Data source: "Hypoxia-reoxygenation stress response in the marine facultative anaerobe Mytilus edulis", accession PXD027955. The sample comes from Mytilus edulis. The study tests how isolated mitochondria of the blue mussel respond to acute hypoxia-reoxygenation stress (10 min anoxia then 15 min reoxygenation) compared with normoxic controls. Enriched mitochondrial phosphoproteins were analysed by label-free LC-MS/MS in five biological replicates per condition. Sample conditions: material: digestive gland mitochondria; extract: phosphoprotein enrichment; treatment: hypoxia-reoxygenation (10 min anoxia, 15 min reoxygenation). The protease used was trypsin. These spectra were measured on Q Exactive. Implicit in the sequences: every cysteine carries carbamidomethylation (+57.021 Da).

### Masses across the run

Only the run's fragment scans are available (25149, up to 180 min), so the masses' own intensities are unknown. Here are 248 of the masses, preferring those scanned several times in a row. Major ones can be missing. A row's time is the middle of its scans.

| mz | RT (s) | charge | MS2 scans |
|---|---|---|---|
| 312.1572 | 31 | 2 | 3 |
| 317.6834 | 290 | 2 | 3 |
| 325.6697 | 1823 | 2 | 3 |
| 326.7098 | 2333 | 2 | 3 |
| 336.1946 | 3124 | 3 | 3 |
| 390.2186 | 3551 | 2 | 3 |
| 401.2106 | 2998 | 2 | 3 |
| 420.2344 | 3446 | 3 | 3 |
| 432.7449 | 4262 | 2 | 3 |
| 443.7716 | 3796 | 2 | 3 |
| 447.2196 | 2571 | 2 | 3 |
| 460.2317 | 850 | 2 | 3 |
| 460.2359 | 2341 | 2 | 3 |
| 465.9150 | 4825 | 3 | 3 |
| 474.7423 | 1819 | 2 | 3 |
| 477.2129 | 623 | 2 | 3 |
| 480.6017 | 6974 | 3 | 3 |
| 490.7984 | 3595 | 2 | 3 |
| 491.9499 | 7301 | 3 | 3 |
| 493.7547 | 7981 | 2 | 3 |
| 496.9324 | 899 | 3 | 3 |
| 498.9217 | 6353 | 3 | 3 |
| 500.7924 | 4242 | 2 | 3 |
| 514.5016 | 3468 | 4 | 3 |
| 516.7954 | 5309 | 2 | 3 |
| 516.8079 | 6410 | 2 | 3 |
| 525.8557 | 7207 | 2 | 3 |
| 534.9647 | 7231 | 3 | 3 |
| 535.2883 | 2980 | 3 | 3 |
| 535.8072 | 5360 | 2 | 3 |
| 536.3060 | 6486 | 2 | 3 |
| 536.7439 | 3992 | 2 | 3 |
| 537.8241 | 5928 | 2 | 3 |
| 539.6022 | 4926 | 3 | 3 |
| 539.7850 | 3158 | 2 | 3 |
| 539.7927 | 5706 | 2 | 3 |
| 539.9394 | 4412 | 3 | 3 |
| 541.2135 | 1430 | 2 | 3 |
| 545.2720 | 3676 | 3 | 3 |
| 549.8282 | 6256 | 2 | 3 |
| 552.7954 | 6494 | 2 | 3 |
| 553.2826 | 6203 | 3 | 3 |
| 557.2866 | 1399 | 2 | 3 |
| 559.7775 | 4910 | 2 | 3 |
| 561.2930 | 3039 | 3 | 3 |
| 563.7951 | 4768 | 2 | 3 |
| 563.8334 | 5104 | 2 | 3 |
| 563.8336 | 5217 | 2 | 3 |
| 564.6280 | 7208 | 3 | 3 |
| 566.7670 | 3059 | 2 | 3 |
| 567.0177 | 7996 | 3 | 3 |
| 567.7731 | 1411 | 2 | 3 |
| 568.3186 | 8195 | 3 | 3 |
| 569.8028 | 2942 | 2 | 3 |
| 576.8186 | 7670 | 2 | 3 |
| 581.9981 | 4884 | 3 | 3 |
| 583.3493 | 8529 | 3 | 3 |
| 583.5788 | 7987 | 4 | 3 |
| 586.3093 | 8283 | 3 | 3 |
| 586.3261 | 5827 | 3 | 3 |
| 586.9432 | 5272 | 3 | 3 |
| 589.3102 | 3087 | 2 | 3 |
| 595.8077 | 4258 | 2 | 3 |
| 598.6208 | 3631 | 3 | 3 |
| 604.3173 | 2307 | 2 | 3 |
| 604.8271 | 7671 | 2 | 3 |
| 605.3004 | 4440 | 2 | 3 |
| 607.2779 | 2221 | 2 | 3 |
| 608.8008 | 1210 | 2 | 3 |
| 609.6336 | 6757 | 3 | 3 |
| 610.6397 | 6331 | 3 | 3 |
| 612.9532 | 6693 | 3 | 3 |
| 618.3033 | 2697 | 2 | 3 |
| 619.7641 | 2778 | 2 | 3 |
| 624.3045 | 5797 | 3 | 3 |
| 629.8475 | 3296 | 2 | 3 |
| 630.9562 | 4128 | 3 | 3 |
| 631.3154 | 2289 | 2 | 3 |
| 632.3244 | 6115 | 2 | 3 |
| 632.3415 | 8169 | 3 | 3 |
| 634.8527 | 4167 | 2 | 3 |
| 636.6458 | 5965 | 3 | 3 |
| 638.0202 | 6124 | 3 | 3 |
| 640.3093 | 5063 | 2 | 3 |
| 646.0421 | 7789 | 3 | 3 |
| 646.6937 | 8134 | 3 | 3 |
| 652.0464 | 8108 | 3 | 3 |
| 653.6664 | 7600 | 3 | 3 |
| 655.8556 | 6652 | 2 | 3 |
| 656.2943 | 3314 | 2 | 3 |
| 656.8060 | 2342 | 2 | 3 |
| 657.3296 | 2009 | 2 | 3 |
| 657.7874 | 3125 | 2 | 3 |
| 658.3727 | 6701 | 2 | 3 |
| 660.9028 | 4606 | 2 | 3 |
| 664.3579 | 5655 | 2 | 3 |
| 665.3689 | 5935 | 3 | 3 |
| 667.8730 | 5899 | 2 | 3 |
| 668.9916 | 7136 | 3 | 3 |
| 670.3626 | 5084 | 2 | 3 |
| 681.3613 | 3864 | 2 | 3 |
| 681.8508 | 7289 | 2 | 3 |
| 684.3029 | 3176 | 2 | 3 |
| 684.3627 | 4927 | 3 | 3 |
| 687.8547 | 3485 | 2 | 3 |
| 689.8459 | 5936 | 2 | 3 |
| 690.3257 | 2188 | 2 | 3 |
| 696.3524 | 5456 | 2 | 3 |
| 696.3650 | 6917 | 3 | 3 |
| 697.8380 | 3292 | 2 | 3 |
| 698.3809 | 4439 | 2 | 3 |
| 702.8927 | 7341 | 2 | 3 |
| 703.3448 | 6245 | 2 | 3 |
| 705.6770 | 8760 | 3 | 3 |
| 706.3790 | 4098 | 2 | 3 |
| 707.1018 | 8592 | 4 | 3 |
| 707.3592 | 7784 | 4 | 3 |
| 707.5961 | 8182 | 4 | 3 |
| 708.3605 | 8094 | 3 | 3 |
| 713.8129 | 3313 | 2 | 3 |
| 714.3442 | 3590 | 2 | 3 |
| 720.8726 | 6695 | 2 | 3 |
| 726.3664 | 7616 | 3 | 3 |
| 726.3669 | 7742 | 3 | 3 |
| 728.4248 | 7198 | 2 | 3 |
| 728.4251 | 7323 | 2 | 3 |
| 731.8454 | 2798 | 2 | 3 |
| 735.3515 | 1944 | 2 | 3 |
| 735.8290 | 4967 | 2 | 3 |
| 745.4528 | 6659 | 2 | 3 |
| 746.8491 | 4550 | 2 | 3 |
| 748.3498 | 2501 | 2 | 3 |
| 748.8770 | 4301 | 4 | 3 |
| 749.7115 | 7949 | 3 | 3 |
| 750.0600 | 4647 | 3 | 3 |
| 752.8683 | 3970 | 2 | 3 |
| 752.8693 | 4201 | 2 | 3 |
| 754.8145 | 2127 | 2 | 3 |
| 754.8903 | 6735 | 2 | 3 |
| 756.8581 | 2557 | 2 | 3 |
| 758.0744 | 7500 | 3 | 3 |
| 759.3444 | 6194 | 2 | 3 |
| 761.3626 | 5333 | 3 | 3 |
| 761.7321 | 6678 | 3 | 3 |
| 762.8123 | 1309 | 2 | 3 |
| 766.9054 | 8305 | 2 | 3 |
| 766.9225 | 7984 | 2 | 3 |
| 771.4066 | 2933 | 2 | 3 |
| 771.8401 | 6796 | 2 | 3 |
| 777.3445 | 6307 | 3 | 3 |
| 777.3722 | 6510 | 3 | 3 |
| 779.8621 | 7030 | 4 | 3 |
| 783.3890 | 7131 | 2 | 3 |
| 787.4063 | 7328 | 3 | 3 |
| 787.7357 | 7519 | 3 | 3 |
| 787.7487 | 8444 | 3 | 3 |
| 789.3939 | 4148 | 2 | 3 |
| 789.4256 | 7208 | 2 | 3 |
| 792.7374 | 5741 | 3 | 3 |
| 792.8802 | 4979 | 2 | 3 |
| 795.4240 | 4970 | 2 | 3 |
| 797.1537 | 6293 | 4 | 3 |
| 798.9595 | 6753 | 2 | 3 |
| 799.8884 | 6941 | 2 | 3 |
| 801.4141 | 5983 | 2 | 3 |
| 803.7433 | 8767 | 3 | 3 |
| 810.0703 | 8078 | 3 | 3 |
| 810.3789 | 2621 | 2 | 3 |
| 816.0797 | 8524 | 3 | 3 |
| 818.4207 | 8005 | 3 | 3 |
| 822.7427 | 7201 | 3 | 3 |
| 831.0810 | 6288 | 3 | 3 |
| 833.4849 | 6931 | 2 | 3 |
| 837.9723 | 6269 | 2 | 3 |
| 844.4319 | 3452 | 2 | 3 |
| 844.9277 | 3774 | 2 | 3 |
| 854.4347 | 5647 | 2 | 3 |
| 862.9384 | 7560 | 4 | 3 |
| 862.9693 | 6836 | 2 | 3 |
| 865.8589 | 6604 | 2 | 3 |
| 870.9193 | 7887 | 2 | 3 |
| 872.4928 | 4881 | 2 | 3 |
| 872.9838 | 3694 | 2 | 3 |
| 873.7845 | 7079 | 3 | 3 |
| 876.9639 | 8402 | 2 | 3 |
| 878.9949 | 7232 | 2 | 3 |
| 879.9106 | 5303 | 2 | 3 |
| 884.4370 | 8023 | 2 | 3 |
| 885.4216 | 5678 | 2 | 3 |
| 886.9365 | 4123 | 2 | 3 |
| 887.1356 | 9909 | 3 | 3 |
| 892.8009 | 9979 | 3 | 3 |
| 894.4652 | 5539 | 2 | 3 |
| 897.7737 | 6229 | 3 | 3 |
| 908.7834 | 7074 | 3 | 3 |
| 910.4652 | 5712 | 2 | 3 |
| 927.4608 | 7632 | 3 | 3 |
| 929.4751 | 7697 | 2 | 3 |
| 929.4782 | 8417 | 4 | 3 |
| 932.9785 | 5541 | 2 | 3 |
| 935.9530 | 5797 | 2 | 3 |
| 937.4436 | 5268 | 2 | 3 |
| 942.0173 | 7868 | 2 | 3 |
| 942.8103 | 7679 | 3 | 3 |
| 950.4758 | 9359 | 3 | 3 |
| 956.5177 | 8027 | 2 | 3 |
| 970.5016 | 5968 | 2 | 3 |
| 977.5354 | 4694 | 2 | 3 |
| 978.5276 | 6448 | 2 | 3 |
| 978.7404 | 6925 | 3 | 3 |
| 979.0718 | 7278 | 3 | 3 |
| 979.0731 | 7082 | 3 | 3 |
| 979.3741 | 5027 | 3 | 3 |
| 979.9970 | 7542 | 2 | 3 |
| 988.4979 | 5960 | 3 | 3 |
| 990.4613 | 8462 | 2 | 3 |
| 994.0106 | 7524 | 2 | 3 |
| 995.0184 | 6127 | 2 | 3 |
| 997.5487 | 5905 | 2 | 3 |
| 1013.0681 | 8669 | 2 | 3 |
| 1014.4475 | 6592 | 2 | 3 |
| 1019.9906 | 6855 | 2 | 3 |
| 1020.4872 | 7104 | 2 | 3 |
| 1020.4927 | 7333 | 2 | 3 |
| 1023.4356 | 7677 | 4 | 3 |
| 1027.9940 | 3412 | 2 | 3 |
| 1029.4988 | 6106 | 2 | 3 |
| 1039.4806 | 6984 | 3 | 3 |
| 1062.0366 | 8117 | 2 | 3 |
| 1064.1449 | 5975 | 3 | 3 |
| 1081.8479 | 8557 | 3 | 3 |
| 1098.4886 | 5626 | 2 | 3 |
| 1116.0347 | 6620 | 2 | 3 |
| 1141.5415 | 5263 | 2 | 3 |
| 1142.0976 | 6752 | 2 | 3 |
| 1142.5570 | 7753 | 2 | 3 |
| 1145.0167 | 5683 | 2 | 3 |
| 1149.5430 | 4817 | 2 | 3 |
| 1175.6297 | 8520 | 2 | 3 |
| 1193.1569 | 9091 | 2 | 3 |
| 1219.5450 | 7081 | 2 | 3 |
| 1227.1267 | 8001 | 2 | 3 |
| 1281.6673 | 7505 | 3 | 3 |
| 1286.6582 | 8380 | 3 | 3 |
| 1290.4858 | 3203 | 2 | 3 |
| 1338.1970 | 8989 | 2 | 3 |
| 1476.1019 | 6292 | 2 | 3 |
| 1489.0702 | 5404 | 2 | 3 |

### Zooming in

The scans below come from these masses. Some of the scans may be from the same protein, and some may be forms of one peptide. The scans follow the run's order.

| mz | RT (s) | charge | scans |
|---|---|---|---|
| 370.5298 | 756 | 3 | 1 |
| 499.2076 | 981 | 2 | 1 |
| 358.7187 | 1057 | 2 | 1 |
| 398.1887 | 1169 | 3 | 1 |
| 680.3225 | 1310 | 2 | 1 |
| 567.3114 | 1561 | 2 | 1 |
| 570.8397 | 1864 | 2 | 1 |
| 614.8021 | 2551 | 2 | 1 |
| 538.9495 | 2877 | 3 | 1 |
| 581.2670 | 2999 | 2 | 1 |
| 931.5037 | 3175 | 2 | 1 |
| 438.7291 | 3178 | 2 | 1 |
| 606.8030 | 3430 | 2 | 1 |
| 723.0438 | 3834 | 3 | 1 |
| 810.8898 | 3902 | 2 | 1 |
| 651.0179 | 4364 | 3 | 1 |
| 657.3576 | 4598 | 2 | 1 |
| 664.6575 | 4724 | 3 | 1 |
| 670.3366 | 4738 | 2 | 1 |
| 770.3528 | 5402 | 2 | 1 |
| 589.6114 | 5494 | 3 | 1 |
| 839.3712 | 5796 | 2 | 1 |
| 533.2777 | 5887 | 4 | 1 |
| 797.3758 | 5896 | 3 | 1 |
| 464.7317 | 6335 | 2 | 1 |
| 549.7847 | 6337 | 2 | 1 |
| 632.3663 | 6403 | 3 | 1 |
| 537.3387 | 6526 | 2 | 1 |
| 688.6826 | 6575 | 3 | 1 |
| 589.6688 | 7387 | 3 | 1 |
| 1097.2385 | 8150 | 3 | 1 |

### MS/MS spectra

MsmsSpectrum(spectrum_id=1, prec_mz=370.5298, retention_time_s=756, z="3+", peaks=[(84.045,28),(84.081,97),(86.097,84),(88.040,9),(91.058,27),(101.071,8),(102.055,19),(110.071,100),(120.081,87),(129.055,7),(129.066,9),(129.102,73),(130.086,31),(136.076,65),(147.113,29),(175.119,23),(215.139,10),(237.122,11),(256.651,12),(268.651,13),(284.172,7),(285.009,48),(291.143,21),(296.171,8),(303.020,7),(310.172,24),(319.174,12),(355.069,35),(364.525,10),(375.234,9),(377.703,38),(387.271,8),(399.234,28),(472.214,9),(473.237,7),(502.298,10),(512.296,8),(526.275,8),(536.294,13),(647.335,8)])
Match: RIEHTYYK
Posterior probability: 99%
Source protein: Eukaryotic translation initiation factor 3 subunit C (MEDL_54866, A0A8S3UG68)
Peak annotations: {"84.045": "Imm-E-H2O", "84.081": "Imm-K-NH3", "86.097": "Imm-L/I", "102.055": "Imm-E", "110.071": "Imm-H", "129.102": "y1-H2O", "130.086": "y1-NH3", "136.076": "Imm-Y", "147.113": "y1", "237.122": "y3++", "268.651": "b4++", "310.172": "y2", "319.174": "b5++", "364.525": "p-H2O+++", "399.234": "b3", "473.237": "y3", "536.294": "b4"}

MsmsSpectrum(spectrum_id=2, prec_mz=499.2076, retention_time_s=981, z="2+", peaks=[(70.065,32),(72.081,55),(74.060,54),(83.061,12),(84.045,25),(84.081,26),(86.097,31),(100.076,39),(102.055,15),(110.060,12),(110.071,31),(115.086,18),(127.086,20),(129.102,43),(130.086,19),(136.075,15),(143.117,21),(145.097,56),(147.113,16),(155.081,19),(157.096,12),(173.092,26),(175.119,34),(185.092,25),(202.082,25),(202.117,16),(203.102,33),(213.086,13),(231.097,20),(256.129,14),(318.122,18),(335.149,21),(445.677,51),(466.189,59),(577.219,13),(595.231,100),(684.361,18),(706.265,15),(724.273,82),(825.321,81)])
Match: ATTEEMCR
Posterior probability: 99%
Source protein: Eukaryotic translation initiation factor 3 subunit C (MEDL_54866, A0A8S3UG68)
Peak annotations: {"74.060": "Imm-T", "84.045": "Imm-E-H2O", "102.055": "Imm-E", "145.097": "a2", "155.081": "b2-H2O", "173.092": "b2", "175.119": "y1", "185.092": "internal TT-H2O", "203.102": "internal TT", "213.086": "internal TE-H2O", "231.097": "internal TE", "256.129": "b3-H2O", "318.122": "y2-NH3", "335.149": "y2", "466.189": "y3", "577.219": "y4-H2O", "595.231": "y4", "706.265": "y5-H2O", "724.273": "y5", "825.321": "y6"}

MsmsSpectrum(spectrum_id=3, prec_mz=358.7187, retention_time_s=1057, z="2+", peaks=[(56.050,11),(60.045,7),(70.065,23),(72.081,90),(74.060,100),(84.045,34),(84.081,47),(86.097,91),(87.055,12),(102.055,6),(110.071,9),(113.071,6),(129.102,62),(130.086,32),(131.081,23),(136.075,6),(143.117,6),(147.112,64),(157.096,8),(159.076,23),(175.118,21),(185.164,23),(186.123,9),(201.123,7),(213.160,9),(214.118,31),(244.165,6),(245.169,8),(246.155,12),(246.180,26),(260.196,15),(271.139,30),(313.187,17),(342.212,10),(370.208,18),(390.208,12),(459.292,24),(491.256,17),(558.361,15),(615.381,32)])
Match: TGVNVVK
Posterior probability: 99%
Source protein: Polypeptide N-acetylgalactosaminyltransferase (MEDL_27625, A0A8S3RZH6)
Peak annotations: {"72.081": "Imm-V", "74.060": "a1", "84.081": "Imm-K-NH3", "87.055": "Imm-N", "129.102": "y1-H2O", "130.086": "y1-NH3", "131.081": "a2", "147.112": "y1", "157.096": "internal GV", "159.076": "b2", "186.123": "internal VN-CO", "214.118": "internal VN", "246.180": "y2", "271.139": "internal GVN", "313.187": "internal VNV", "370.208": "internal GVNV", "459.292": "y4", "558.361": "y5", "615.381": "y6"}

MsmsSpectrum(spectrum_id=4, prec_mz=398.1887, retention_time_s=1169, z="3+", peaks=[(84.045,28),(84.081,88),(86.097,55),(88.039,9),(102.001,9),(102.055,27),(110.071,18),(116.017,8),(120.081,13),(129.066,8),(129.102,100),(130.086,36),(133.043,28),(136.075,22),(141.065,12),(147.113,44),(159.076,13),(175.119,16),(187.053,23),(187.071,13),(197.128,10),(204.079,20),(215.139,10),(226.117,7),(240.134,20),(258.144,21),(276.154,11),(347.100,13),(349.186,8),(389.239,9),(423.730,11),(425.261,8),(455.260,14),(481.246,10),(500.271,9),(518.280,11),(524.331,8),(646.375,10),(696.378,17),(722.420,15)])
Match: CADAEKEIEK
Posterior probability: 99%
Source protein: Thioredoxin domain-containing protein (MEDL_36441, A0A8S3SY22)
Peak annotations: {"84.045": "Imm-E-H2O", "84.081": "Imm-K-NH3", "86.097": "Imm-L/I", "88.039": "Imm-D", "102.055": "Imm-E", "129.102": "y1-H2O", "130.086": "y1-NH3", "133.043": "a1", "147.113": "y1", "204.079": "a2", "258.144": "y2-H2O", "276.154": "y2", "347.100": "b3", "389.239": "y3", "423.730": "y7++", "481.246": "y8++", "500.271": "y4-H2O", "518.280": "y4", "646.375": "y5"}

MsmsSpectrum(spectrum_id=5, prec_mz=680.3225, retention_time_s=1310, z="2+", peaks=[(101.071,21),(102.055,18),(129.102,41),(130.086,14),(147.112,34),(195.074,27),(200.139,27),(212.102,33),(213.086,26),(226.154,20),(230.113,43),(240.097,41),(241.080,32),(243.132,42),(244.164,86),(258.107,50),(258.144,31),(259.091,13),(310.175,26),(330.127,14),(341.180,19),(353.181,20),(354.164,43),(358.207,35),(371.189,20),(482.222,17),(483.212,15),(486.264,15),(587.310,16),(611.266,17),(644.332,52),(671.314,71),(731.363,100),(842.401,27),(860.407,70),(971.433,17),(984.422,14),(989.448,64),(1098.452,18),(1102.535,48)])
Match: QELEESGTQNPK
Posterior probability: 99%
Source protein: ADD (MEDL_12448, A0A8S3QPR8)
Peak annotations: {"101.071": "a1", "102.055": "Imm-E", "129.102": "y1-H2O", "130.086": "y1-NH3", "147.112": "y1", "212.102": "internal NP", "226.154": "y2-H2O", "230.113": "a2", "240.097": "b2-H2O", "241.080": "b2-NH3", "243.132": "internal EL", "244.164": "y2", "258.107": "b2", "259.091": "internal EE", "341.180": "y3-NH3", "353.181": "b3-H2O", "354.164": "b3-NH3", "358.207": "y3", "371.189": "b3", "482.222": "b4-H2O", "486.264": "y4", "587.310": "y5", "611.266": "b5-H2O", "644.332": "y6", "671.314": "p-H2O++", "731.363": "y7", "842.401": "y8-H2O", "860.407": "y8", "971.433": "y9-H2O", "984.422": "b9-H2O", "989.448": "y9", "1102.535": "y10"}

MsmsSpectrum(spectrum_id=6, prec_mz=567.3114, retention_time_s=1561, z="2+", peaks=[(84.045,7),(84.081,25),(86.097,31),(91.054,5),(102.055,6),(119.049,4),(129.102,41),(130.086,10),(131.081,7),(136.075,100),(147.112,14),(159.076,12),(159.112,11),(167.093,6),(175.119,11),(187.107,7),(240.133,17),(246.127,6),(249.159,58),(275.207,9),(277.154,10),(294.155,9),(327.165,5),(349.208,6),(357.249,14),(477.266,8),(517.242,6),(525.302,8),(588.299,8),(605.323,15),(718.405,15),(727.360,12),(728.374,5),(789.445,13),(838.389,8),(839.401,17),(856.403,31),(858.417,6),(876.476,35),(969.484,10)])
Match: ASVSAIQQTTK
Posterior probability: 99%
Source protein: Phosphoenolpyruvate phosphomutase (P56839)
Peak annotations: {"84.045": "Imm-Q-NH3", "84.081": "Imm-K-NH3", "86.097": "Imm-L/I", "129.102": "y1-H2O", "130.086": "y1-NH3", "131.081": "a2", "147.112": "y1", "159.076": "b2", "240.133": "b3-H2O", "327.165": "b4-H2O", "349.208": "y3", "477.266": "y4", "588.299": "y5-NH3", "605.323": "y5", "718.405": "y6", "789.445": "y7", "876.476": "y8"}

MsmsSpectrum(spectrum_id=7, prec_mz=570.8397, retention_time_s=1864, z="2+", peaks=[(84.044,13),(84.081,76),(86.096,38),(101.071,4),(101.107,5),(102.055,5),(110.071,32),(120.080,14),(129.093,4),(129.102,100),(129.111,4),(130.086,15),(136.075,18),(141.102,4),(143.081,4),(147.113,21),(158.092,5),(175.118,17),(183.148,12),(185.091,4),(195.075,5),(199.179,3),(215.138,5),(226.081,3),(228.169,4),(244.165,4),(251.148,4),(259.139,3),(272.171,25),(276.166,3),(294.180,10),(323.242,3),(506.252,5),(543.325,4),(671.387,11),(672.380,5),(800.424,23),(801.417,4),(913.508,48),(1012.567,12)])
Match: KVIEQTGIPR
Posterior probability: 99%
Source protein: Eukaryotic translation initiation factor 3 subunit C (MEDL_54866, A0A8S3UG68)
Peak annotations: {"84.044": "Imm-E-H2O", "84.081": "Imm-K-NH3", "86.096": "Imm-L/I", "101.071": "Imm-Q", "101.107": "a1", "102.055": "Imm-E", "129.111": "Imm-R", "158.092": "y1-NH3", "175.118": "y1", "228.169": "b2", "272.171": "y2", "323.242": "b3-H2O", "543.325": "y5", "671.387": "y6", "800.424": "y7", "913.508": "y8", "1012.567": "y9"}

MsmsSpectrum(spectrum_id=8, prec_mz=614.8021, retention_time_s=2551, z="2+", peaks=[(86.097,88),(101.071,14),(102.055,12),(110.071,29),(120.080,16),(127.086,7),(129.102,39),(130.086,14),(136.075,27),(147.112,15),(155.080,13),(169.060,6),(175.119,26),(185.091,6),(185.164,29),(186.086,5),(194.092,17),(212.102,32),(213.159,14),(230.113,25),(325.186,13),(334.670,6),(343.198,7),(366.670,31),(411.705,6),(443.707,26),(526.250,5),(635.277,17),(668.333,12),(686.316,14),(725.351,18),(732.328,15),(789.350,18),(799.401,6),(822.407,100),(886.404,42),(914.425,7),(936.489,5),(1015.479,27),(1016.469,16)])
Match: QTLPGPPESM[+15.9949]R
Posterior probability: 99%
Source protein: Eukaryotic translation initiation factor 3 subunit C (MEDL_54866, A0A8S3UG68)
Peak annotations: {"86.097": "Imm-L/I", "101.071": "a1", "102.055": "Imm-E", "127.086": "internal PG-CO", "155.080": "internal PG", "175.119": "y1", "212.102": "b2-H2O", "230.113": "b2", "325.186": "b3-H2O", "334.670": "y6-CH4SO++", "343.198": "b3", "366.670": "y6++", "411.705": "y8-CH4SO++", "443.707": "y8++", "635.277": "y5", "668.333": "y6-CH4SO", "725.351": "y7-CH4SO", "732.328": "y6", "789.350": "y7", "822.407": "y8-CH4SO", "886.404": "y8"}
Probable co-eluting peptide: VITDITSAHDR, charge 2, m/z 614.32; its peaks: b2 213.159, y6 686.316, y7 799.401, y8 914.425, y9 1015.479

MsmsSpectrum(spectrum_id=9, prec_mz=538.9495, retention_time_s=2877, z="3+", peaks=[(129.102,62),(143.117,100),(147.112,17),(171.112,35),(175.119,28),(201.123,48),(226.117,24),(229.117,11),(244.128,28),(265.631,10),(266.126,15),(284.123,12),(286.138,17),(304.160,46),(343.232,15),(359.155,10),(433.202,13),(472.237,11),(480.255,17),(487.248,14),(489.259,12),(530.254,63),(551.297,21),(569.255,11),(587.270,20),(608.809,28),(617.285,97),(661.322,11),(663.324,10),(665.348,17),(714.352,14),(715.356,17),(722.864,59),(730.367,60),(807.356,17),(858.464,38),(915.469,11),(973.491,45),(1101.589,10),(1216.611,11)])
Match: AVDIDKDKLSPEER
Posterior probability: 99%
Source protein: Polypeptide N-acetylgalactosaminyltransferase (MEDL_27625, A0A8S3RZH6)
Peak annotations: {"143.117": "a2", "171.112": "b2", "175.119": "y1", "201.123": "internal LS", "229.117": "internal DI", "244.128": "internal DK", "265.631": "y4++", "286.138": "b3", "304.160": "y2", "359.155": "internal DKD", "433.202": "y3", "472.237": "internal DIDK", "487.248": "y8++", "530.254": "y4", "551.297": "y9++", "608.809": "y10++", "617.285": "y5", "665.348": "y11++", "714.352": "y12-NH3++", "722.864": "y12++", "730.367": "y6", "858.464": "y7", "973.491": "y8", "1101.589": "y9", "1216.611": "y10"}

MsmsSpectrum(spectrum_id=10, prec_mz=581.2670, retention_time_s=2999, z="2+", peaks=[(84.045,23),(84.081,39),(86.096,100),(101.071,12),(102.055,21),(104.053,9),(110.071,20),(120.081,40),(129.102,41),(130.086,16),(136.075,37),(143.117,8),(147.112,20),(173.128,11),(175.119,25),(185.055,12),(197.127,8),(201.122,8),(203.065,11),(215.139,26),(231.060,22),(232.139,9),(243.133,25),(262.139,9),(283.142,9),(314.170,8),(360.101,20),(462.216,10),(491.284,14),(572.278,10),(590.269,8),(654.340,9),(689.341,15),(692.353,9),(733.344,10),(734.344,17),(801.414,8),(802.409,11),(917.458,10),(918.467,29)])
Match: DDELVQAEDK
Posterior probability: 99%
Source protein: Phosphoenolpyruvate phosphomutase (P56839)
Peak annotations: {"84.045": "Imm-E-H2O", "84.081": "Imm-K-NH3", "86.096": "Imm-L/I", "101.071": "Imm-Q", "102.055": "Imm-E", "129.102": "y1-H2O", "130.086": "y1-NH3", "147.112": "y1", "203.065": "a2", "231.060": "b2", "262.139": "y2", "360.101": "b3", "462.216": "y4", "590.269": "y5", "689.341": "y6"}

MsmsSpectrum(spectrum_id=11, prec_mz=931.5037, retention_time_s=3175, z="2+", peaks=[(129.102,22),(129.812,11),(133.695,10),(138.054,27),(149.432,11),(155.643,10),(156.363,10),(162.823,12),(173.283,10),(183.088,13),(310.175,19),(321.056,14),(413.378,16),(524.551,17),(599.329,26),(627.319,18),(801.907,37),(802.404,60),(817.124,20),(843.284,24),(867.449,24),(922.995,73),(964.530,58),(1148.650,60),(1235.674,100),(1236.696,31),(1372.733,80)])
Match: AGFTLHSAIHQARPDIK
Posterior probability: 90%
Source protein: ADD (MEDL_12448, A0A8S3QPR8)
Peak annotations: {"129.102": "y1-H2O", "599.329": "a6", "627.319": "b6", "801.907": "b15++", "802.404": "b15++ M+1", "922.995": "p-NH3++", "964.530": "y8", "1148.650": "y10", "1235.674": "y11", "1372.733": "y12"}

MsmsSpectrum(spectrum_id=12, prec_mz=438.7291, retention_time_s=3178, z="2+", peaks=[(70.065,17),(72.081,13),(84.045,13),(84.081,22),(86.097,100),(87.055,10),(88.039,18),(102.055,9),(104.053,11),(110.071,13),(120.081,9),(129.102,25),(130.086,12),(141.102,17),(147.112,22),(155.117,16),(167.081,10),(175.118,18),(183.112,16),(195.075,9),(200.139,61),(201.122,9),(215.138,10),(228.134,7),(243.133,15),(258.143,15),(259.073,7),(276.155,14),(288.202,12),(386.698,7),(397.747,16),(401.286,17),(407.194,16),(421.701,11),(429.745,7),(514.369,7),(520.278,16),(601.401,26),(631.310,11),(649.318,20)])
Match: NIELMEK
Posterior probability: 75%
Close rivals: LNEIMEK (25%)
The fragments do not clearly separate these candidates.
Source protein: Polypeptide N-acetylgalactosaminyltransferase (MEDL_27625, A0A8S3RZH6), if the peptide is right
Peak annotations, taking the likeliest candidate: {"84.045": "Imm-E-H2O", "84.081": "Imm-K-NH3", "86.097": "Imm-L/I", "87.055": "a1", "102.055": "Imm-E", "104.053": "Imm-M", "129.102": "y1-H2O", "130.086": "y1-NH3", "147.112": "y1", "200.139": "a2", "215.138": "internal IE-CO", "228.134": "b2", "243.133": "internal IE", "258.143": "y2-H2O", "276.155": "y2", "407.194": "y3", "520.278": "y4", "631.310": "y5-H2O", "649.318": "y5"}

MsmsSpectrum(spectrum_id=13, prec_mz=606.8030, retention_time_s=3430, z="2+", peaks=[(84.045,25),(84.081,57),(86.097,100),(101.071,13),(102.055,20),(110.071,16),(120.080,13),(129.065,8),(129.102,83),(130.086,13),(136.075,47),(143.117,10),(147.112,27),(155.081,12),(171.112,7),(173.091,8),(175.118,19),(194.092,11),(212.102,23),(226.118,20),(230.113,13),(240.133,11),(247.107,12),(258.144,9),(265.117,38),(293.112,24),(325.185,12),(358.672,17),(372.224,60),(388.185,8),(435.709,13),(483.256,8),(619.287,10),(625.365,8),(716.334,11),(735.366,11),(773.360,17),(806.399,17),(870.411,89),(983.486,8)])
Compared with scan 8, the neutral mass is about 16.00 Da lighter. The peaks in common include scan 8's b2 and y1. Moved by the same mass, divided by the ion's charge: that scan's y5 to 619.287, y6 to 716.334, y6++ to 358.672, y7 to 773.360, y8 to 870.411.
Match: QTLPGPPESMR
Posterior probability: 99%
Source protein: Eukaryotic translation initiation factor 3 subunit C (MEDL_54866, A0A8S3UG68)
Peak annotations: {"84.045": "Imm-E-H2O", "86.097": "Imm-L/I", "101.071": "a1", "102.055": "Imm-E", "175.118": "y1", "212.102": "b2-H2O", "230.113": "b2", "325.185": "b3-H2O", "358.672": "y6++", "435.709": "y8++", "619.287": "y5", "716.334": "y6", "773.360": "y7", "870.411": "y8", "983.486": "y9"}

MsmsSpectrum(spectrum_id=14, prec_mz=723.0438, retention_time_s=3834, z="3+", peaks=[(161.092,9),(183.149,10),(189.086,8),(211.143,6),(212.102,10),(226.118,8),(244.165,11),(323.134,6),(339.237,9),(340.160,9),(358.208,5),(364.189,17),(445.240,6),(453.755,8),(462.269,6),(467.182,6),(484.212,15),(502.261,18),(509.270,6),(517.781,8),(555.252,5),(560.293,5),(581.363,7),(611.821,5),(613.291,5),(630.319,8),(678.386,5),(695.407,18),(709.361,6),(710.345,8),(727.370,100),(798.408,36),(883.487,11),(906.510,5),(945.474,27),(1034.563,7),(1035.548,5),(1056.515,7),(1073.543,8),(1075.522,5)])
Match: STPIKIENPNQFAPQGSNPK
Posterior probability: 99%
Source protein: ADD (MEDL_12448, A0A8S3QPR8)
Peak annotations: {"161.092": "a2", "183.149": "internal PI-CO", "189.086": "b2", "211.143": "internal PI", "212.102": "internal NP", "226.118": "internal PQ", "244.165": "y2", "339.237": "internal PIK", "340.160": "internal PNQ", "358.208": "y3", "364.189": "y7++", "445.240": "y4", "484.212": "internal PQGSN", "502.261": "y5", "581.363": "internal PIKIE", "611.821": "b11++", "613.291": "y6-NH3", "630.319": "y6", "695.407": "internal PIKIEN", "709.361": "y7-H2O", "710.345": "y7-NH3", "727.370": "y7", "798.408": "y8", "883.487": "b8", "945.474": "y9", "1056.515": "y10-NH3", "1073.543": "y10"}

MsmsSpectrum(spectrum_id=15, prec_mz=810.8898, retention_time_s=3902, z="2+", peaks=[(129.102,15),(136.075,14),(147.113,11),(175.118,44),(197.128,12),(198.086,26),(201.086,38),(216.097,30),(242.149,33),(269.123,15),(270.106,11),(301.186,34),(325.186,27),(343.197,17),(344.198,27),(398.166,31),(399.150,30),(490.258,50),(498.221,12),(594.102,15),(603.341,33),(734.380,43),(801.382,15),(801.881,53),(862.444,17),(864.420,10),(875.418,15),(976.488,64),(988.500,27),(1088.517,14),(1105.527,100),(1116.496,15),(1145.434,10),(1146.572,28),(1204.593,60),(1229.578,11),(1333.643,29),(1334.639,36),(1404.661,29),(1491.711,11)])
Match: not identified

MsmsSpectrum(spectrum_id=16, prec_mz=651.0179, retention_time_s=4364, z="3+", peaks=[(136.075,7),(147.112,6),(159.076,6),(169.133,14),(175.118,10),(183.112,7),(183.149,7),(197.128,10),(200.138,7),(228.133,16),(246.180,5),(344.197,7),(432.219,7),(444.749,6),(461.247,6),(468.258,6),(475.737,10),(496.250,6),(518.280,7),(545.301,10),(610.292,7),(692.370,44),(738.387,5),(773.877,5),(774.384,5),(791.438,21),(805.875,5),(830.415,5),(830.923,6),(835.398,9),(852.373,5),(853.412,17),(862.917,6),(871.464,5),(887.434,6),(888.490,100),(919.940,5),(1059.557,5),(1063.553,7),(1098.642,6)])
Match: SASLHNKDPLPVFLQER
Posterior probability: 99%
Source protein: MRPS22 (MEDL_27296, A0A8S3S8V3)
Peak annotations: {"159.076": "b2", "169.133": "internal PV-CO", "175.118": "y1", "197.128": "internal PV", "344.197": "internal PVF", "432.219": "y3", "444.749": "y7++", "468.258": "a5", "475.737": "b9++", "496.250": "b5", "545.301": "y4", "610.292": "b6", "692.370": "y5", "738.387": "b7", "791.438": "y6", "835.398": "b8-H2O", "853.412": "b8", "871.464": "y7-NH3", "888.490": "y7", "1063.553": "b10"}

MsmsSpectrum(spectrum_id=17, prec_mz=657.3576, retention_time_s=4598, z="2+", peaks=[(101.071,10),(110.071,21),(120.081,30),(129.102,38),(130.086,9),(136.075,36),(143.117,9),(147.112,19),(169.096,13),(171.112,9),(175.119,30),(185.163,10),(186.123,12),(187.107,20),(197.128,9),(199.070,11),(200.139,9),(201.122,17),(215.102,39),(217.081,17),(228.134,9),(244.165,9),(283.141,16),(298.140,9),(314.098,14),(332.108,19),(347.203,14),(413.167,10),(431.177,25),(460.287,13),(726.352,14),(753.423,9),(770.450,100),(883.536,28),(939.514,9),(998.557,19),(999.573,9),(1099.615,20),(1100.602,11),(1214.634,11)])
Match: VDTDINPVLATR
Posterior probability: 99%
Source protein: Thioredoxin domain-containing protein (MEDL_36441, A0A8S3SY22)
Peak annotations: {"175.119": "y1", "187.107": "a2", "197.128": "internal PV", "199.070": "internal DT-H2O", "200.139": "internal IN-CO", "215.102": "b2", "217.081": "internal DT", "228.134": "internal IN", "298.140": "b3-H2O", "314.098": "internal DTD-H2O", "332.108": "internal DTD", "347.203": "y3", "413.167": "b4-H2O", "431.177": "b4", "460.287": "y4", "753.423": "y7-NH3", "770.450": "y7", "883.536": "y8", "998.557": "y9", "1099.615": "y10", "1214.634": "y11"}

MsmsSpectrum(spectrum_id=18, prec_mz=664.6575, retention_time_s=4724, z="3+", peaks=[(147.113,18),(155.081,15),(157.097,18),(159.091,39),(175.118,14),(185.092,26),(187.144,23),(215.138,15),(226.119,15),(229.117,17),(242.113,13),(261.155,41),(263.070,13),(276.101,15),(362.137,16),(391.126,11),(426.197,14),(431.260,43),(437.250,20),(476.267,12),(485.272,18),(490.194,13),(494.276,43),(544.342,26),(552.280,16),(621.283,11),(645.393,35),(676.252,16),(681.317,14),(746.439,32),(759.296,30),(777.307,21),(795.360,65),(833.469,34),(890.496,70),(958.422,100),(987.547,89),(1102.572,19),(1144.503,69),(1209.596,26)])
Match: VDM[+15.9949]QGETIDPGSTTLGINK
Posterior probability: 99%
Source protein: ADD (MEDL_12448, A0A8S3QPR8)
Peak annotations: {"147.113": "y1", "155.081": "internal PG", "187.144": "internal TI-CO", "215.138": "internal TI", "229.117": "internal ID", "242.113": "internal PGS", "261.155": "y2", "263.070": "internal DM[+15.9949]", "276.101": "internal M[+15.9949]Q", "362.137": "b3", "391.126": "internal DM[+15.9949]Q", "426.197": "b4-CH4SO", "431.260": "y4", "485.272": "y10-H2O++", "490.194": "b4", "494.276": "y10++", "544.342": "y5", "645.393": "y6", "676.252": "b6", "746.439": "y7", "759.296": "b7-H2O", "777.307": "b7", "833.469": "y8", "890.496": "y9", "987.547": "y10", "1102.572": "y11"}

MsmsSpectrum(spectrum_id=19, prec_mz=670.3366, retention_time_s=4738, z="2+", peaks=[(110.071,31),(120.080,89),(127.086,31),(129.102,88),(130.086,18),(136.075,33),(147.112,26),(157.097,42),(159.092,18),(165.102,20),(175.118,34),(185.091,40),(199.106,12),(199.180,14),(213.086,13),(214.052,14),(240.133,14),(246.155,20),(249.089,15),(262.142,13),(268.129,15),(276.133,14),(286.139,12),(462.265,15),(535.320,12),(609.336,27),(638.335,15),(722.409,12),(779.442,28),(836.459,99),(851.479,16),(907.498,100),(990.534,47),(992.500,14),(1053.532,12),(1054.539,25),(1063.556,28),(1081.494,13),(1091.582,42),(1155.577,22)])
Match: SPTM[+15.9949]AGGLFSISR
Posterior probability: 99%
Source protein: Polypeptide N-acetylgalactosaminyltransferase (MEDL_27625, A0A8S3RZH6)
Peak annotations: {"120.080": "Imm-F", "157.097": "a2", "175.118": "y1", "185.091": "b2", "199.106": "internal PT", "249.089": "internal TM[+15.9949]", "268.129": "b3-H2O", "286.139": "b3", "462.265": "y4", "609.336": "y5", "638.335": "p-CH4SO++", "779.442": "y7", "836.459": "y8", "907.498": "y9", "990.534": "y10-CH4SO", "1054.539": "y10", "1091.582": "y11-CH4SO", "1155.577": "y11"}

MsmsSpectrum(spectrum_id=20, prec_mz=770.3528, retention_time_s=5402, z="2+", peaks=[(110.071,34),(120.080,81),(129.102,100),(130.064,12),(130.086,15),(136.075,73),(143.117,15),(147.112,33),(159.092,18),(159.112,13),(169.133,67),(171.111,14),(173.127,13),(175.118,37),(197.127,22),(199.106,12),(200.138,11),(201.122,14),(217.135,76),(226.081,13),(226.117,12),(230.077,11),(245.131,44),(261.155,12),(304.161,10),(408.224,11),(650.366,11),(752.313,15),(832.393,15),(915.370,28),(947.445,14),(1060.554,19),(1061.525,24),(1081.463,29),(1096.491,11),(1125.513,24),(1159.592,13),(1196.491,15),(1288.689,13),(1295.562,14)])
Match: IMVDSDEDNIFNK
Posterior probability: 99%
Source protein: AQP4 (MEDL_45480, A0A8S3TND3)
Peak annotations: {"120.080": "Imm-F", "129.102": "y1-H2O", "130.086": "y1-NH3", "147.112": "y1", "217.135": "a2", "245.131": "b2", "261.155": "y2", "408.224": "y3", "1081.463": "y9", "1196.491": "y10", "1295.562": "y11"}

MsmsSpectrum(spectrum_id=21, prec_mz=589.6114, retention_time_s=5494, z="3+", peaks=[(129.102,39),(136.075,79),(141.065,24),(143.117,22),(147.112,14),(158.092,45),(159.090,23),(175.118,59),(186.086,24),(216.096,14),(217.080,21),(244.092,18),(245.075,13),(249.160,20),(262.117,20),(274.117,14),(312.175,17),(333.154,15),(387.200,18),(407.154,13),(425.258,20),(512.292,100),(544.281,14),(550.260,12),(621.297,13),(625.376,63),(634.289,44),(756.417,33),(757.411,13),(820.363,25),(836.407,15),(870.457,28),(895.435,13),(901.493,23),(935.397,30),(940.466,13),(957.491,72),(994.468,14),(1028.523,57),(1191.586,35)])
Match: NAFNEYASNMISLHR
Posterior probability: 99%
Source protein: Polypeptide N-acetylgalactosaminyltransferase (MEDL_27625, A0A8S3RZH6)
Peak annotations: {"136.075": "Imm-Y", "158.092": "a2", "175.118": "y1", "186.086": "b2", "216.096": "internal NE-CO", "244.092": "internal NE", "262.117": "internal FN", "312.175": "y2", "333.154": "b3", "407.154": "internal NEY", "425.258": "y3", "512.292": "y4", "625.376": "y5", "756.417": "y6", "870.457": "y7", "940.466": "y8-NH3", "957.491": "y8", "1028.523": "y9", "1191.586": "y10"}

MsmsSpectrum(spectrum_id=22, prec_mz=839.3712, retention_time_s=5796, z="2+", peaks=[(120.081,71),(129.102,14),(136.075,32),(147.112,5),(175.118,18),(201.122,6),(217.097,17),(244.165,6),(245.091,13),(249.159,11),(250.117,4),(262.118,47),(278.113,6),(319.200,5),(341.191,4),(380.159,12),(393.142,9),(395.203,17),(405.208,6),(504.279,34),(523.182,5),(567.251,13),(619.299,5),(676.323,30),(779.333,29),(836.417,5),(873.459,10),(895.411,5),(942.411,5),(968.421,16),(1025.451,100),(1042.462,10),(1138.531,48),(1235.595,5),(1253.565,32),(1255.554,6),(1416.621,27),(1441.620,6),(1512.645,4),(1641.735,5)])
Match: FNYDLGEYGDVTER
Posterior probability: 99%
Source protein: Polypeptide N-acetylgalactosaminyltransferase (MEDL_27625, A0A8S3RZH6)
Peak annotations: {"120.081": "Imm-F", "136.075": "Imm-Y", "175.118": "y1", "201.122": "internal VT", "245.091": "b2-NH3", "250.117": "internal NY-CO", "262.118": "b2", "278.113": "internal NY", "393.142": "internal NYD", "405.208": "y3", "504.279": "y4", "523.182": "b4-NH3", "619.299": "y5", "676.323": "y6", "968.421": "y8", "1025.451": "y9", "1138.531": "y10", "1253.565": "y11", "1416.621": "y12", "1512.645": "y13-H2O"}

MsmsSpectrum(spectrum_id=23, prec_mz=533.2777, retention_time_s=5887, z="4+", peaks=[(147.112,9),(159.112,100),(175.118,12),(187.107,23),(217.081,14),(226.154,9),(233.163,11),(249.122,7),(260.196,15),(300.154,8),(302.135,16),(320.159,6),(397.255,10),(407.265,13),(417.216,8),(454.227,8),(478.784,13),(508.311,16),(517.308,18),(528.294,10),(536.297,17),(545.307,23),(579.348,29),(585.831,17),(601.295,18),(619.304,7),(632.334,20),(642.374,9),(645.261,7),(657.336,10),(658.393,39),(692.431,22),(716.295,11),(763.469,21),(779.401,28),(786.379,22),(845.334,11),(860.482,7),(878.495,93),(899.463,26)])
Match: KPTFALVTDEQLEEMHLK at M+1
Posterior probability: 95%
Source protein: MRPS22 (MEDL_27296, A0A8S3S8V3)
Peak annotations: {"147.112": "y1", "226.154": "b2", "260.196": "y2", "320.159": "internal TFA", "397.255": "y3", "517.308": "a5", "528.294": "y4", "545.307": "b5", "657.336": "y5", "658.393": "b6", "786.379": "y6", "899.463": "y7"}

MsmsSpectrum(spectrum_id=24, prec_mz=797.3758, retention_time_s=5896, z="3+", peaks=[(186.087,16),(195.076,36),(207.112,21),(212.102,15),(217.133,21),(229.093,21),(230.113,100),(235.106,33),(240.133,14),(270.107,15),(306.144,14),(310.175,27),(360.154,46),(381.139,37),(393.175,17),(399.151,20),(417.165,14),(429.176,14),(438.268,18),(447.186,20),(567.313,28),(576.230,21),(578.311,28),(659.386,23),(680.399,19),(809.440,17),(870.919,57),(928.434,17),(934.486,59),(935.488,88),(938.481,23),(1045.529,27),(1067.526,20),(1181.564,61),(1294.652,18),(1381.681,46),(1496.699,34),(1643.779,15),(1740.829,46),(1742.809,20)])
Match: TQYAAN[+0.9840]PFDSINEEEIEKYK
Posterior probability: 70%
Close rivals: TQYAANPFDSINEEEIEKYK at M+1 (25%)
Either deamidation, or the instrument picked a heavier isotope.
Source protein: ADD (MEDL_12448, A0A8S3QPR8)
Peak annotations, taking the likeliest candidate: {"207.112": "internal YA-CO", "212.102": "b2-H2O", "230.113": "b2", "235.106": "internal YA", "306.144": "internal YAA", "310.175": "y2", "360.154": "internal N[+0.9840]PF", "393.175": "b3", "438.268": "y3", "447.186": "b4-NH3", "567.313": "y4", "680.399": "y5", "809.440": "y6", "870.919": "y14++", "928.434": "y15++", "938.481": "y7", "1067.526": "y8", "1181.564": "y9", "1294.652": "y10", "1381.681": "y11", "1496.699": "y12", "1643.779": "y13", "1740.829": "y14"}

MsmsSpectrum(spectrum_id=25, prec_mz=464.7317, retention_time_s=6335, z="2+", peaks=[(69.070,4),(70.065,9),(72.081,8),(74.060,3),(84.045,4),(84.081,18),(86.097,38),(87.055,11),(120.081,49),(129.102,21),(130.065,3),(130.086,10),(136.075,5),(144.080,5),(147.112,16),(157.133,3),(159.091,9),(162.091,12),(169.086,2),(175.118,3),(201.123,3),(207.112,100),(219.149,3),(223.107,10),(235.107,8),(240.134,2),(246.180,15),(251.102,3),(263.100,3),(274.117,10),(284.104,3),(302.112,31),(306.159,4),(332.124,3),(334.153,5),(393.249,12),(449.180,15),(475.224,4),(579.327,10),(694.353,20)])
Match: SFDWFVK
Posterior probability: 99%
Source protein: Polypeptide N-acetylgalactosaminyltransferase (MEDL_27625, A0A8S3RZH6)
Peak annotations: {"72.081": "Imm-V", "84.081": "Imm-K-NH3", "120.081": "Imm-F", "129.102": "y1-H2O", "130.086": "y1-NH3", "147.112": "y1", "159.091": "Imm-W", "207.112": "a2", "235.107": "b2", "246.180": "y2", "263.100": "internal FD", "274.117": "internal DW-CO", "302.112": "internal DW", "306.159": "internal WF-CO", "332.124": "b3-H2O", "334.153": "internal WF", "393.249": "y3", "449.180": "internal FDW", "579.327": "y4", "694.353": "y5"}

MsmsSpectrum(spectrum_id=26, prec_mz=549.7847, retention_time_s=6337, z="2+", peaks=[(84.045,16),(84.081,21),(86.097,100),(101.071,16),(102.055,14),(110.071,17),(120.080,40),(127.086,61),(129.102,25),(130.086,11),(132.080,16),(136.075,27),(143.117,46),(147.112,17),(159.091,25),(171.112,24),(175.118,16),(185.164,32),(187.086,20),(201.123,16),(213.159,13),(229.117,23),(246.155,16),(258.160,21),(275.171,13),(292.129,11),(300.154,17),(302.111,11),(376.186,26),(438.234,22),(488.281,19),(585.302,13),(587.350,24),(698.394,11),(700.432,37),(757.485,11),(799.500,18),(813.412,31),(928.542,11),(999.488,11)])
Match: VWDLFYQK
Posterior probability: 99%
Source protein: Eukaryotic translation initiation factor 3 subunit C (MEDL_54866, A0A8S3UG68)
Peak annotations: {"84.045": "Imm-Q-NH3", "84.081": "Imm-K-NH3", "86.097": "Imm-L/I", "101.071": "Imm-Q", "120.080": "Imm-F", "129.102": "y1-H2O", "130.086": "y1-NH3", "136.075": "Imm-Y", "147.112": "y1", "159.091": "Imm-W", "258.160": "a2", "275.171": "y2", "376.186": "internal DLF", "438.234": "y3", "585.302": "y4", "813.412": "y6", "999.488": "y7"}
Probable co-eluting peptide: GIEVLVLEAR, charge 2, m/z 549.83; its peaks: b2 171.112, y1 175.118, y2 246.155, b3 300.154, y4 488.281, y5 587.350, y6 700.432, y7 799.500, y8 928.542

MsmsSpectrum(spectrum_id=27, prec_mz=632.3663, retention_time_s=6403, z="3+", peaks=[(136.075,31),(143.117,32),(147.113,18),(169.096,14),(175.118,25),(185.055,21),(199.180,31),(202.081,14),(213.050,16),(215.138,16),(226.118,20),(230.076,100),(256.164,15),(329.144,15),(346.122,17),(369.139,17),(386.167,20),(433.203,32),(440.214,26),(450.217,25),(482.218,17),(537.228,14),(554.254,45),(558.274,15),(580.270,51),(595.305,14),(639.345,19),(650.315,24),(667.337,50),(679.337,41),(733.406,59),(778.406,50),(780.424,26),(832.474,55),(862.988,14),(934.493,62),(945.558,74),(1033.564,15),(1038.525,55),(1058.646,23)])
Match: AVPAGVDNLILVSEEIKK
Posterior probability: 90%
Source protein: ADD (MEDL_12448, A0A8S3QPR8)
Peak annotations: {"143.117": "a2", "147.113": "y1", "226.118": "internal PAG", "346.122": "internal SEE", "440.214": "internal PAGVD", "554.254": "internal PAGVDN", "733.406": "y6", "832.474": "y7", "862.988": "y16++", "945.558": "y8", "1058.646": "y9"}
Probable co-eluting peptide: DNVGVVVFGNDK, charge 2, m/z 631.82; its peaks: b2 230.076, b3 329.144, b4 386.167, y4 433.203, y5 580.270, y6 679.337, y7 778.406, y9 934.493, y10 1033.564

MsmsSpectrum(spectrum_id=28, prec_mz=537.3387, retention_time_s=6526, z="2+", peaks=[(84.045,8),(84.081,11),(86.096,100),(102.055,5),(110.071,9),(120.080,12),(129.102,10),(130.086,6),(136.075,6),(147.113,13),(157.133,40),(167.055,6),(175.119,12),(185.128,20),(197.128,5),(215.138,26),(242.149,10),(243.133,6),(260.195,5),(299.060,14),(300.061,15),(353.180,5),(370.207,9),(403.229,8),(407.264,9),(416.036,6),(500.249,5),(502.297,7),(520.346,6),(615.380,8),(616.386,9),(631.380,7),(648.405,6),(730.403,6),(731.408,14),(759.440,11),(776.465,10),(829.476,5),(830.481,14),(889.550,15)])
Match: ALLQQLFLK
Posterior probability: 99%
Source protein: Protein BCCIP homolog (MEDL_24754, A0A8S3RWG5)
Peak annotations: {"84.045": "Imm-Q-NH3", "84.081": "Imm-K-NH3", "86.096": "Imm-L/I", "120.080": "Imm-F", "129.102": "y1-H2O", "130.086": "y1-NH3", "147.113": "y1", "157.133": "a2", "185.128": "b2", "242.149": "internal LQ", "260.195": "y2", "370.207": "internal LQQ", "407.264": "y3", "520.346": "y4", "631.380": "y5-NH3", "648.405": "y5", "759.440": "y6-NH3", "776.465": "y6", "889.550": "y7"}
Probable co-eluting peptide: EIVDLVLDR, charge 2, m/z 536.31; its peaks: y1 175.119, b2 243.133, y3 403.229, y4 502.297, y5 615.380, y6 730.403, y7 829.476

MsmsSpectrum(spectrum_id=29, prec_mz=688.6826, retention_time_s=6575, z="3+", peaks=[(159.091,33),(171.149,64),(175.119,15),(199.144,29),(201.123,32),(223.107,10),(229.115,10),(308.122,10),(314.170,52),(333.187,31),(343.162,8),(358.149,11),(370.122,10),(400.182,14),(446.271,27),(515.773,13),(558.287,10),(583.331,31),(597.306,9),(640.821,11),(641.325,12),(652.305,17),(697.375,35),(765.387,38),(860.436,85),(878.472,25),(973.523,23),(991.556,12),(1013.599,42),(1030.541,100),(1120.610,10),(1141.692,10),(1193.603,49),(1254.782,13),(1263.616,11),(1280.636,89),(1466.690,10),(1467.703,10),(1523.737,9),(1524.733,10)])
Match: VVDLNGWSYGIYNHISAR
Posterior probability: 99%
Source protein: ADD (MEDL_12448, A0A8S3QPR8)
Peak annotations: {"159.091": "Imm-W", "171.149": "a2", "175.119": "y1", "199.144": "b2", "201.123": "internal IS", "308.122": "internal SYG", "314.170": "b3", "333.187": "y3", "343.162": "internal DLN", "358.149": "internal NGW", "400.182": "internal DLNG", "446.271": "y4", "515.773": "y9++", "583.331": "y5", "597.306": "y10++", "640.821": "y11++", "641.325": "y11++ M+1", "697.375": "y6", "860.436": "y7", "973.523": "y8", "1030.541": "y9", "1193.603": "y10", "1263.616": "y11-NH3", "1280.636": "y11", "1523.737": "y13", "1524.733": "y13 M+1"}

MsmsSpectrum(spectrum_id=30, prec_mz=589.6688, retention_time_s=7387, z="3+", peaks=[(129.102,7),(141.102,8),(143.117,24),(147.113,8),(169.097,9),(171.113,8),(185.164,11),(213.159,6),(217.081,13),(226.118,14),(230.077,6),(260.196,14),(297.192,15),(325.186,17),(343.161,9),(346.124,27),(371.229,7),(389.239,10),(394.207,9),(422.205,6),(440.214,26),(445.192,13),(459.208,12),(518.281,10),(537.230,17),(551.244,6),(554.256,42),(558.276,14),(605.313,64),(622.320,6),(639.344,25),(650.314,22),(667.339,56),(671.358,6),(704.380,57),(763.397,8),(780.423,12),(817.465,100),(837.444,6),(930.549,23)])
Against scan 27, this peptide measures about 128.09 Da lighter. Recurring here: scan 27's y1. Moved by the same mass: that scan's y6 to 605.313 (y5 here), y7 to 704.380 (y6 here), y8 to 817.465 (y7 here), y9 to 930.549 (y8 here).
Match: AVPAGVDNLILVSEEIK
Posterior probability: 99%
Source protein: ADD (MEDL_12448, A0A8S3QPR8)
Peak annotations: {"129.102": "y1-H2O", "141.102": "internal PA-CO", "143.117": "a2", "147.113": "y1", "169.097": "internal PA", "171.113": "b2", "185.164": "internal LV-CO", "213.159": "internal LV", "217.081": "internal SE", "226.118": "internal PAG", "230.077": "internal DN", "260.196": "y2", "325.186": "internal VPAG", "343.161": "internal DNL", "346.124": "internal SEE", "371.229": "y3-H2O", "389.239": "y3", "440.214": "internal PAGVD", "445.192": "internal VSEE", "459.208": "internal SEEI", "518.281": "y4", "554.256": "internal PAGVDN", "605.313": "y5", "704.380": "y6", "817.465": "y7", "837.444": "b9", "930.549": "y8"}

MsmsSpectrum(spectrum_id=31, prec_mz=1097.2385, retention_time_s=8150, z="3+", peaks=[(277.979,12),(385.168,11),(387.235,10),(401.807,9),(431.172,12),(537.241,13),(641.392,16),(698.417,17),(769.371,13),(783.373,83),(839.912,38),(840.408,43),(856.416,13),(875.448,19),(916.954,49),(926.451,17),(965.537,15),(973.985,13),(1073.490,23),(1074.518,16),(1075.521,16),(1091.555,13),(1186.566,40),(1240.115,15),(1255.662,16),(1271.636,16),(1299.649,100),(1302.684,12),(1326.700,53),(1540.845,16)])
Match: STDRNEQIELLHELATIADTNNLGPAVQVK
Posterior probability: 90%
Source protein: Eukaryotic translation initiation factor 3 subunit C (MEDL_54866, A0A8S3UG68)
Peak annotations: {"537.241": "b9++", "641.392": "y6", "698.417": "y7", "783.373": "b13++", "839.912": "b14++", "840.408": "b14++ M+1", "875.448": "b15++", "916.954": "b16-H2O++", "926.451": "b8-H2O", "973.985": "b17-NH3++", "1073.490": "b9", "1075.521": "b19++", "1091.555": "p-NH3+++", "1186.566": "b10", "1240.115": "b22++", "1255.662": "y12", "1299.649": "b11", "1326.700": "y13", "1540.845": "y15"}

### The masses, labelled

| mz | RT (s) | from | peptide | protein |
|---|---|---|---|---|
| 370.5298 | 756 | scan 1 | RIEHTYYK | Eukaryotic translation initiation factor 3 subunit C (A0A8S3UG68) |
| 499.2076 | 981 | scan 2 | ATTEEMCR | Eukaryotic translation initiation factor 3 subunit C (A0A8S3UG68) |
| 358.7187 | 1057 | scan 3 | TGVNVVK | Polypeptide N-acetylgalactosaminyltransferase (A0A8S3RZH6) |
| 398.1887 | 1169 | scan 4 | CADAEKEIEK | Thioredoxin domain-containing protein (A0A8S3SY22) |
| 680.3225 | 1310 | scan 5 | QELEESGTQNPK | ADD (A0A8S3QPR8) |
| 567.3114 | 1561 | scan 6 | ASVSAIQQTTK | Phosphoenolpyruvate phosphomutase (P56839) |
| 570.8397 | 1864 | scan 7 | KVIEQTGIPR | Eukaryotic translation initiation factor 3 subunit C (A0A8S3UG68) |
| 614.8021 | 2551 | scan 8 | QTLPGPPESM[+15.9949]R | Eukaryotic translation initiation factor 3 subunit C (A0A8S3UG68) |
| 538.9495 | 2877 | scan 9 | AVDIDKDKLSPEER | Polypeptide N-acetylgalactosaminyltransferase (A0A8S3RZH6) |
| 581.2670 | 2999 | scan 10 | DDELVQAEDK | Phosphoenolpyruvate phosphomutase (P56839) |
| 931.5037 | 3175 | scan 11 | AGFTLHSAIHQARPDIK | ADD (A0A8S3QPR8) |
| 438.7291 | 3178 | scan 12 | NIELMEK (uncertain) | Polypeptide N-acetylgalactosaminyltransferase (A0A8S3RZH6), if the peptide is right |
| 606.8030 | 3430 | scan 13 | QTLPGPPESMR | Eukaryotic translation initiation factor 3 subunit C (A0A8S3UG68) |
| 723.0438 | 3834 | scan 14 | STPIKIENPNQFAPQGSNPK | ADD (A0A8S3QPR8) |
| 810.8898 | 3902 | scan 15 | not assigned | - |
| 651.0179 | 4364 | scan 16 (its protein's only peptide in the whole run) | SASLHNKDPLPVFLQER | MRPS22 (A0A8S3S8V3) (rests on one peptide) |
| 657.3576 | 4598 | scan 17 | VDTDINPVLATR | Thioredoxin domain-containing protein (A0A8S3SY22) |
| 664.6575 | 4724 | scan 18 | VDM[+15.9949]QGETIDPGSTTLGINK | ADD (A0A8S3QPR8) |
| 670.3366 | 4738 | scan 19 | SPTM[+15.9949]AGGLFSISR | Polypeptide N-acetylgalactosaminyltransferase (A0A8S3RZH6) |
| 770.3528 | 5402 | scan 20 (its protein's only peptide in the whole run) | IMVDSDEDNIFNK | AQP4 (A0A8S3TND3) (rests on one peptide) |
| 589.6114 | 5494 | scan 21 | NAFNEYASNMISLHR | Polypeptide N-acetylgalactosaminyltransferase (A0A8S3RZH6) |
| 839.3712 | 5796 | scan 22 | FNYDLGEYGDVTER | Polypeptide N-acetylgalactosaminyltransferase (A0A8S3RZH6) |
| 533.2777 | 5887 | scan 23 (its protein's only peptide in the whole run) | KPTFALVTDEQLEEMHLK at M+1 | MRPS22 (A0A8S3S8V3) (rests on one peptide) |
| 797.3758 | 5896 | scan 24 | TQYAAN[+0.9840]PFDSINEEEIEKYK (uncertain) | ADD (A0A8S3QPR8) |
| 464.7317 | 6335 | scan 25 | SFDWFVK | Polypeptide N-acetylgalactosaminyltransferase (A0A8S3RZH6) |
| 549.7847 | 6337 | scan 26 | VWDLFYQK | Eukaryotic translation initiation factor 3 subunit C (A0A8S3UG68) |
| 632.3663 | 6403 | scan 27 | AVPAGVDNLILVSEEIKK | ADD (A0A8S3QPR8) |
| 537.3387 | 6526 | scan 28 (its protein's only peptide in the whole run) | ALLQQLFLK | Protein BCCIP homolog (A0A8S3RWG5) (rests on one peptide) |
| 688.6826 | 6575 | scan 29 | VVDLNGWSYGIYNHISAR | ADD (A0A8S3QPR8) |
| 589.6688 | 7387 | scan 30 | AVPAGVDNLILVSEEIK | ADD (A0A8S3QPR8) |
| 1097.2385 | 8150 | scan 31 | STDRNEQIELLHELATIADTNNLGPAVQVK | Eukaryotic translation initiation factor 3 subunit C (A0A8S3UG68) |

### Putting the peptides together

- Scans 1, 2, 7, 8, 13, 26 and 31: 6 peptides of Eukaryotic translation initiation factor 3 subunit C (MEDL_54866, A0A8S3UG68). These scans cover residues 88-97, 299-328, 469-476, 481-488, 683-693 and 724-731 of its 914 residues.
- Scans 3, 9, 19, 21, 22 and 25: 6 peptides of Polypeptide N-acetylgalactosaminyltransferase (MEDL_27625, A0A8S3RZH6). These scans cover residues 144-157, 167-181, 715-727, 783-789, 811-824 and 835-841 of its 978 residues. Scan 12 may belong here too.
- Scans 4 and 17: 2 peptides of Thioredoxin domain-containing protein (MEDL_36441, A0A8S3SY22). These scans cover residues 58-67 and 1101-1112 of its 1689 residues.
- Scans 5, 11, 14, 18, 24, 27, 29 and 30: 8 peptides of ADD (MEDL_12448, A0A8S3QPR8). These scans cover residues 141-158, 186-221, 317-334, 439-450, 467-486 and 565-584 of its 744 residues.
- Scans 6 and 10: 2 peptides of Phosphoenolpyruvate phosphomutase (P56839). These scans cover residues 244-254 and 281-290 of its 295 residues.
- Scans 16 and 23: 2 peptides of MRPS22 (MEDL_27296, A0A8S3S8V3). These scans cover residues 35-51 and 78-95 of its 318 residues.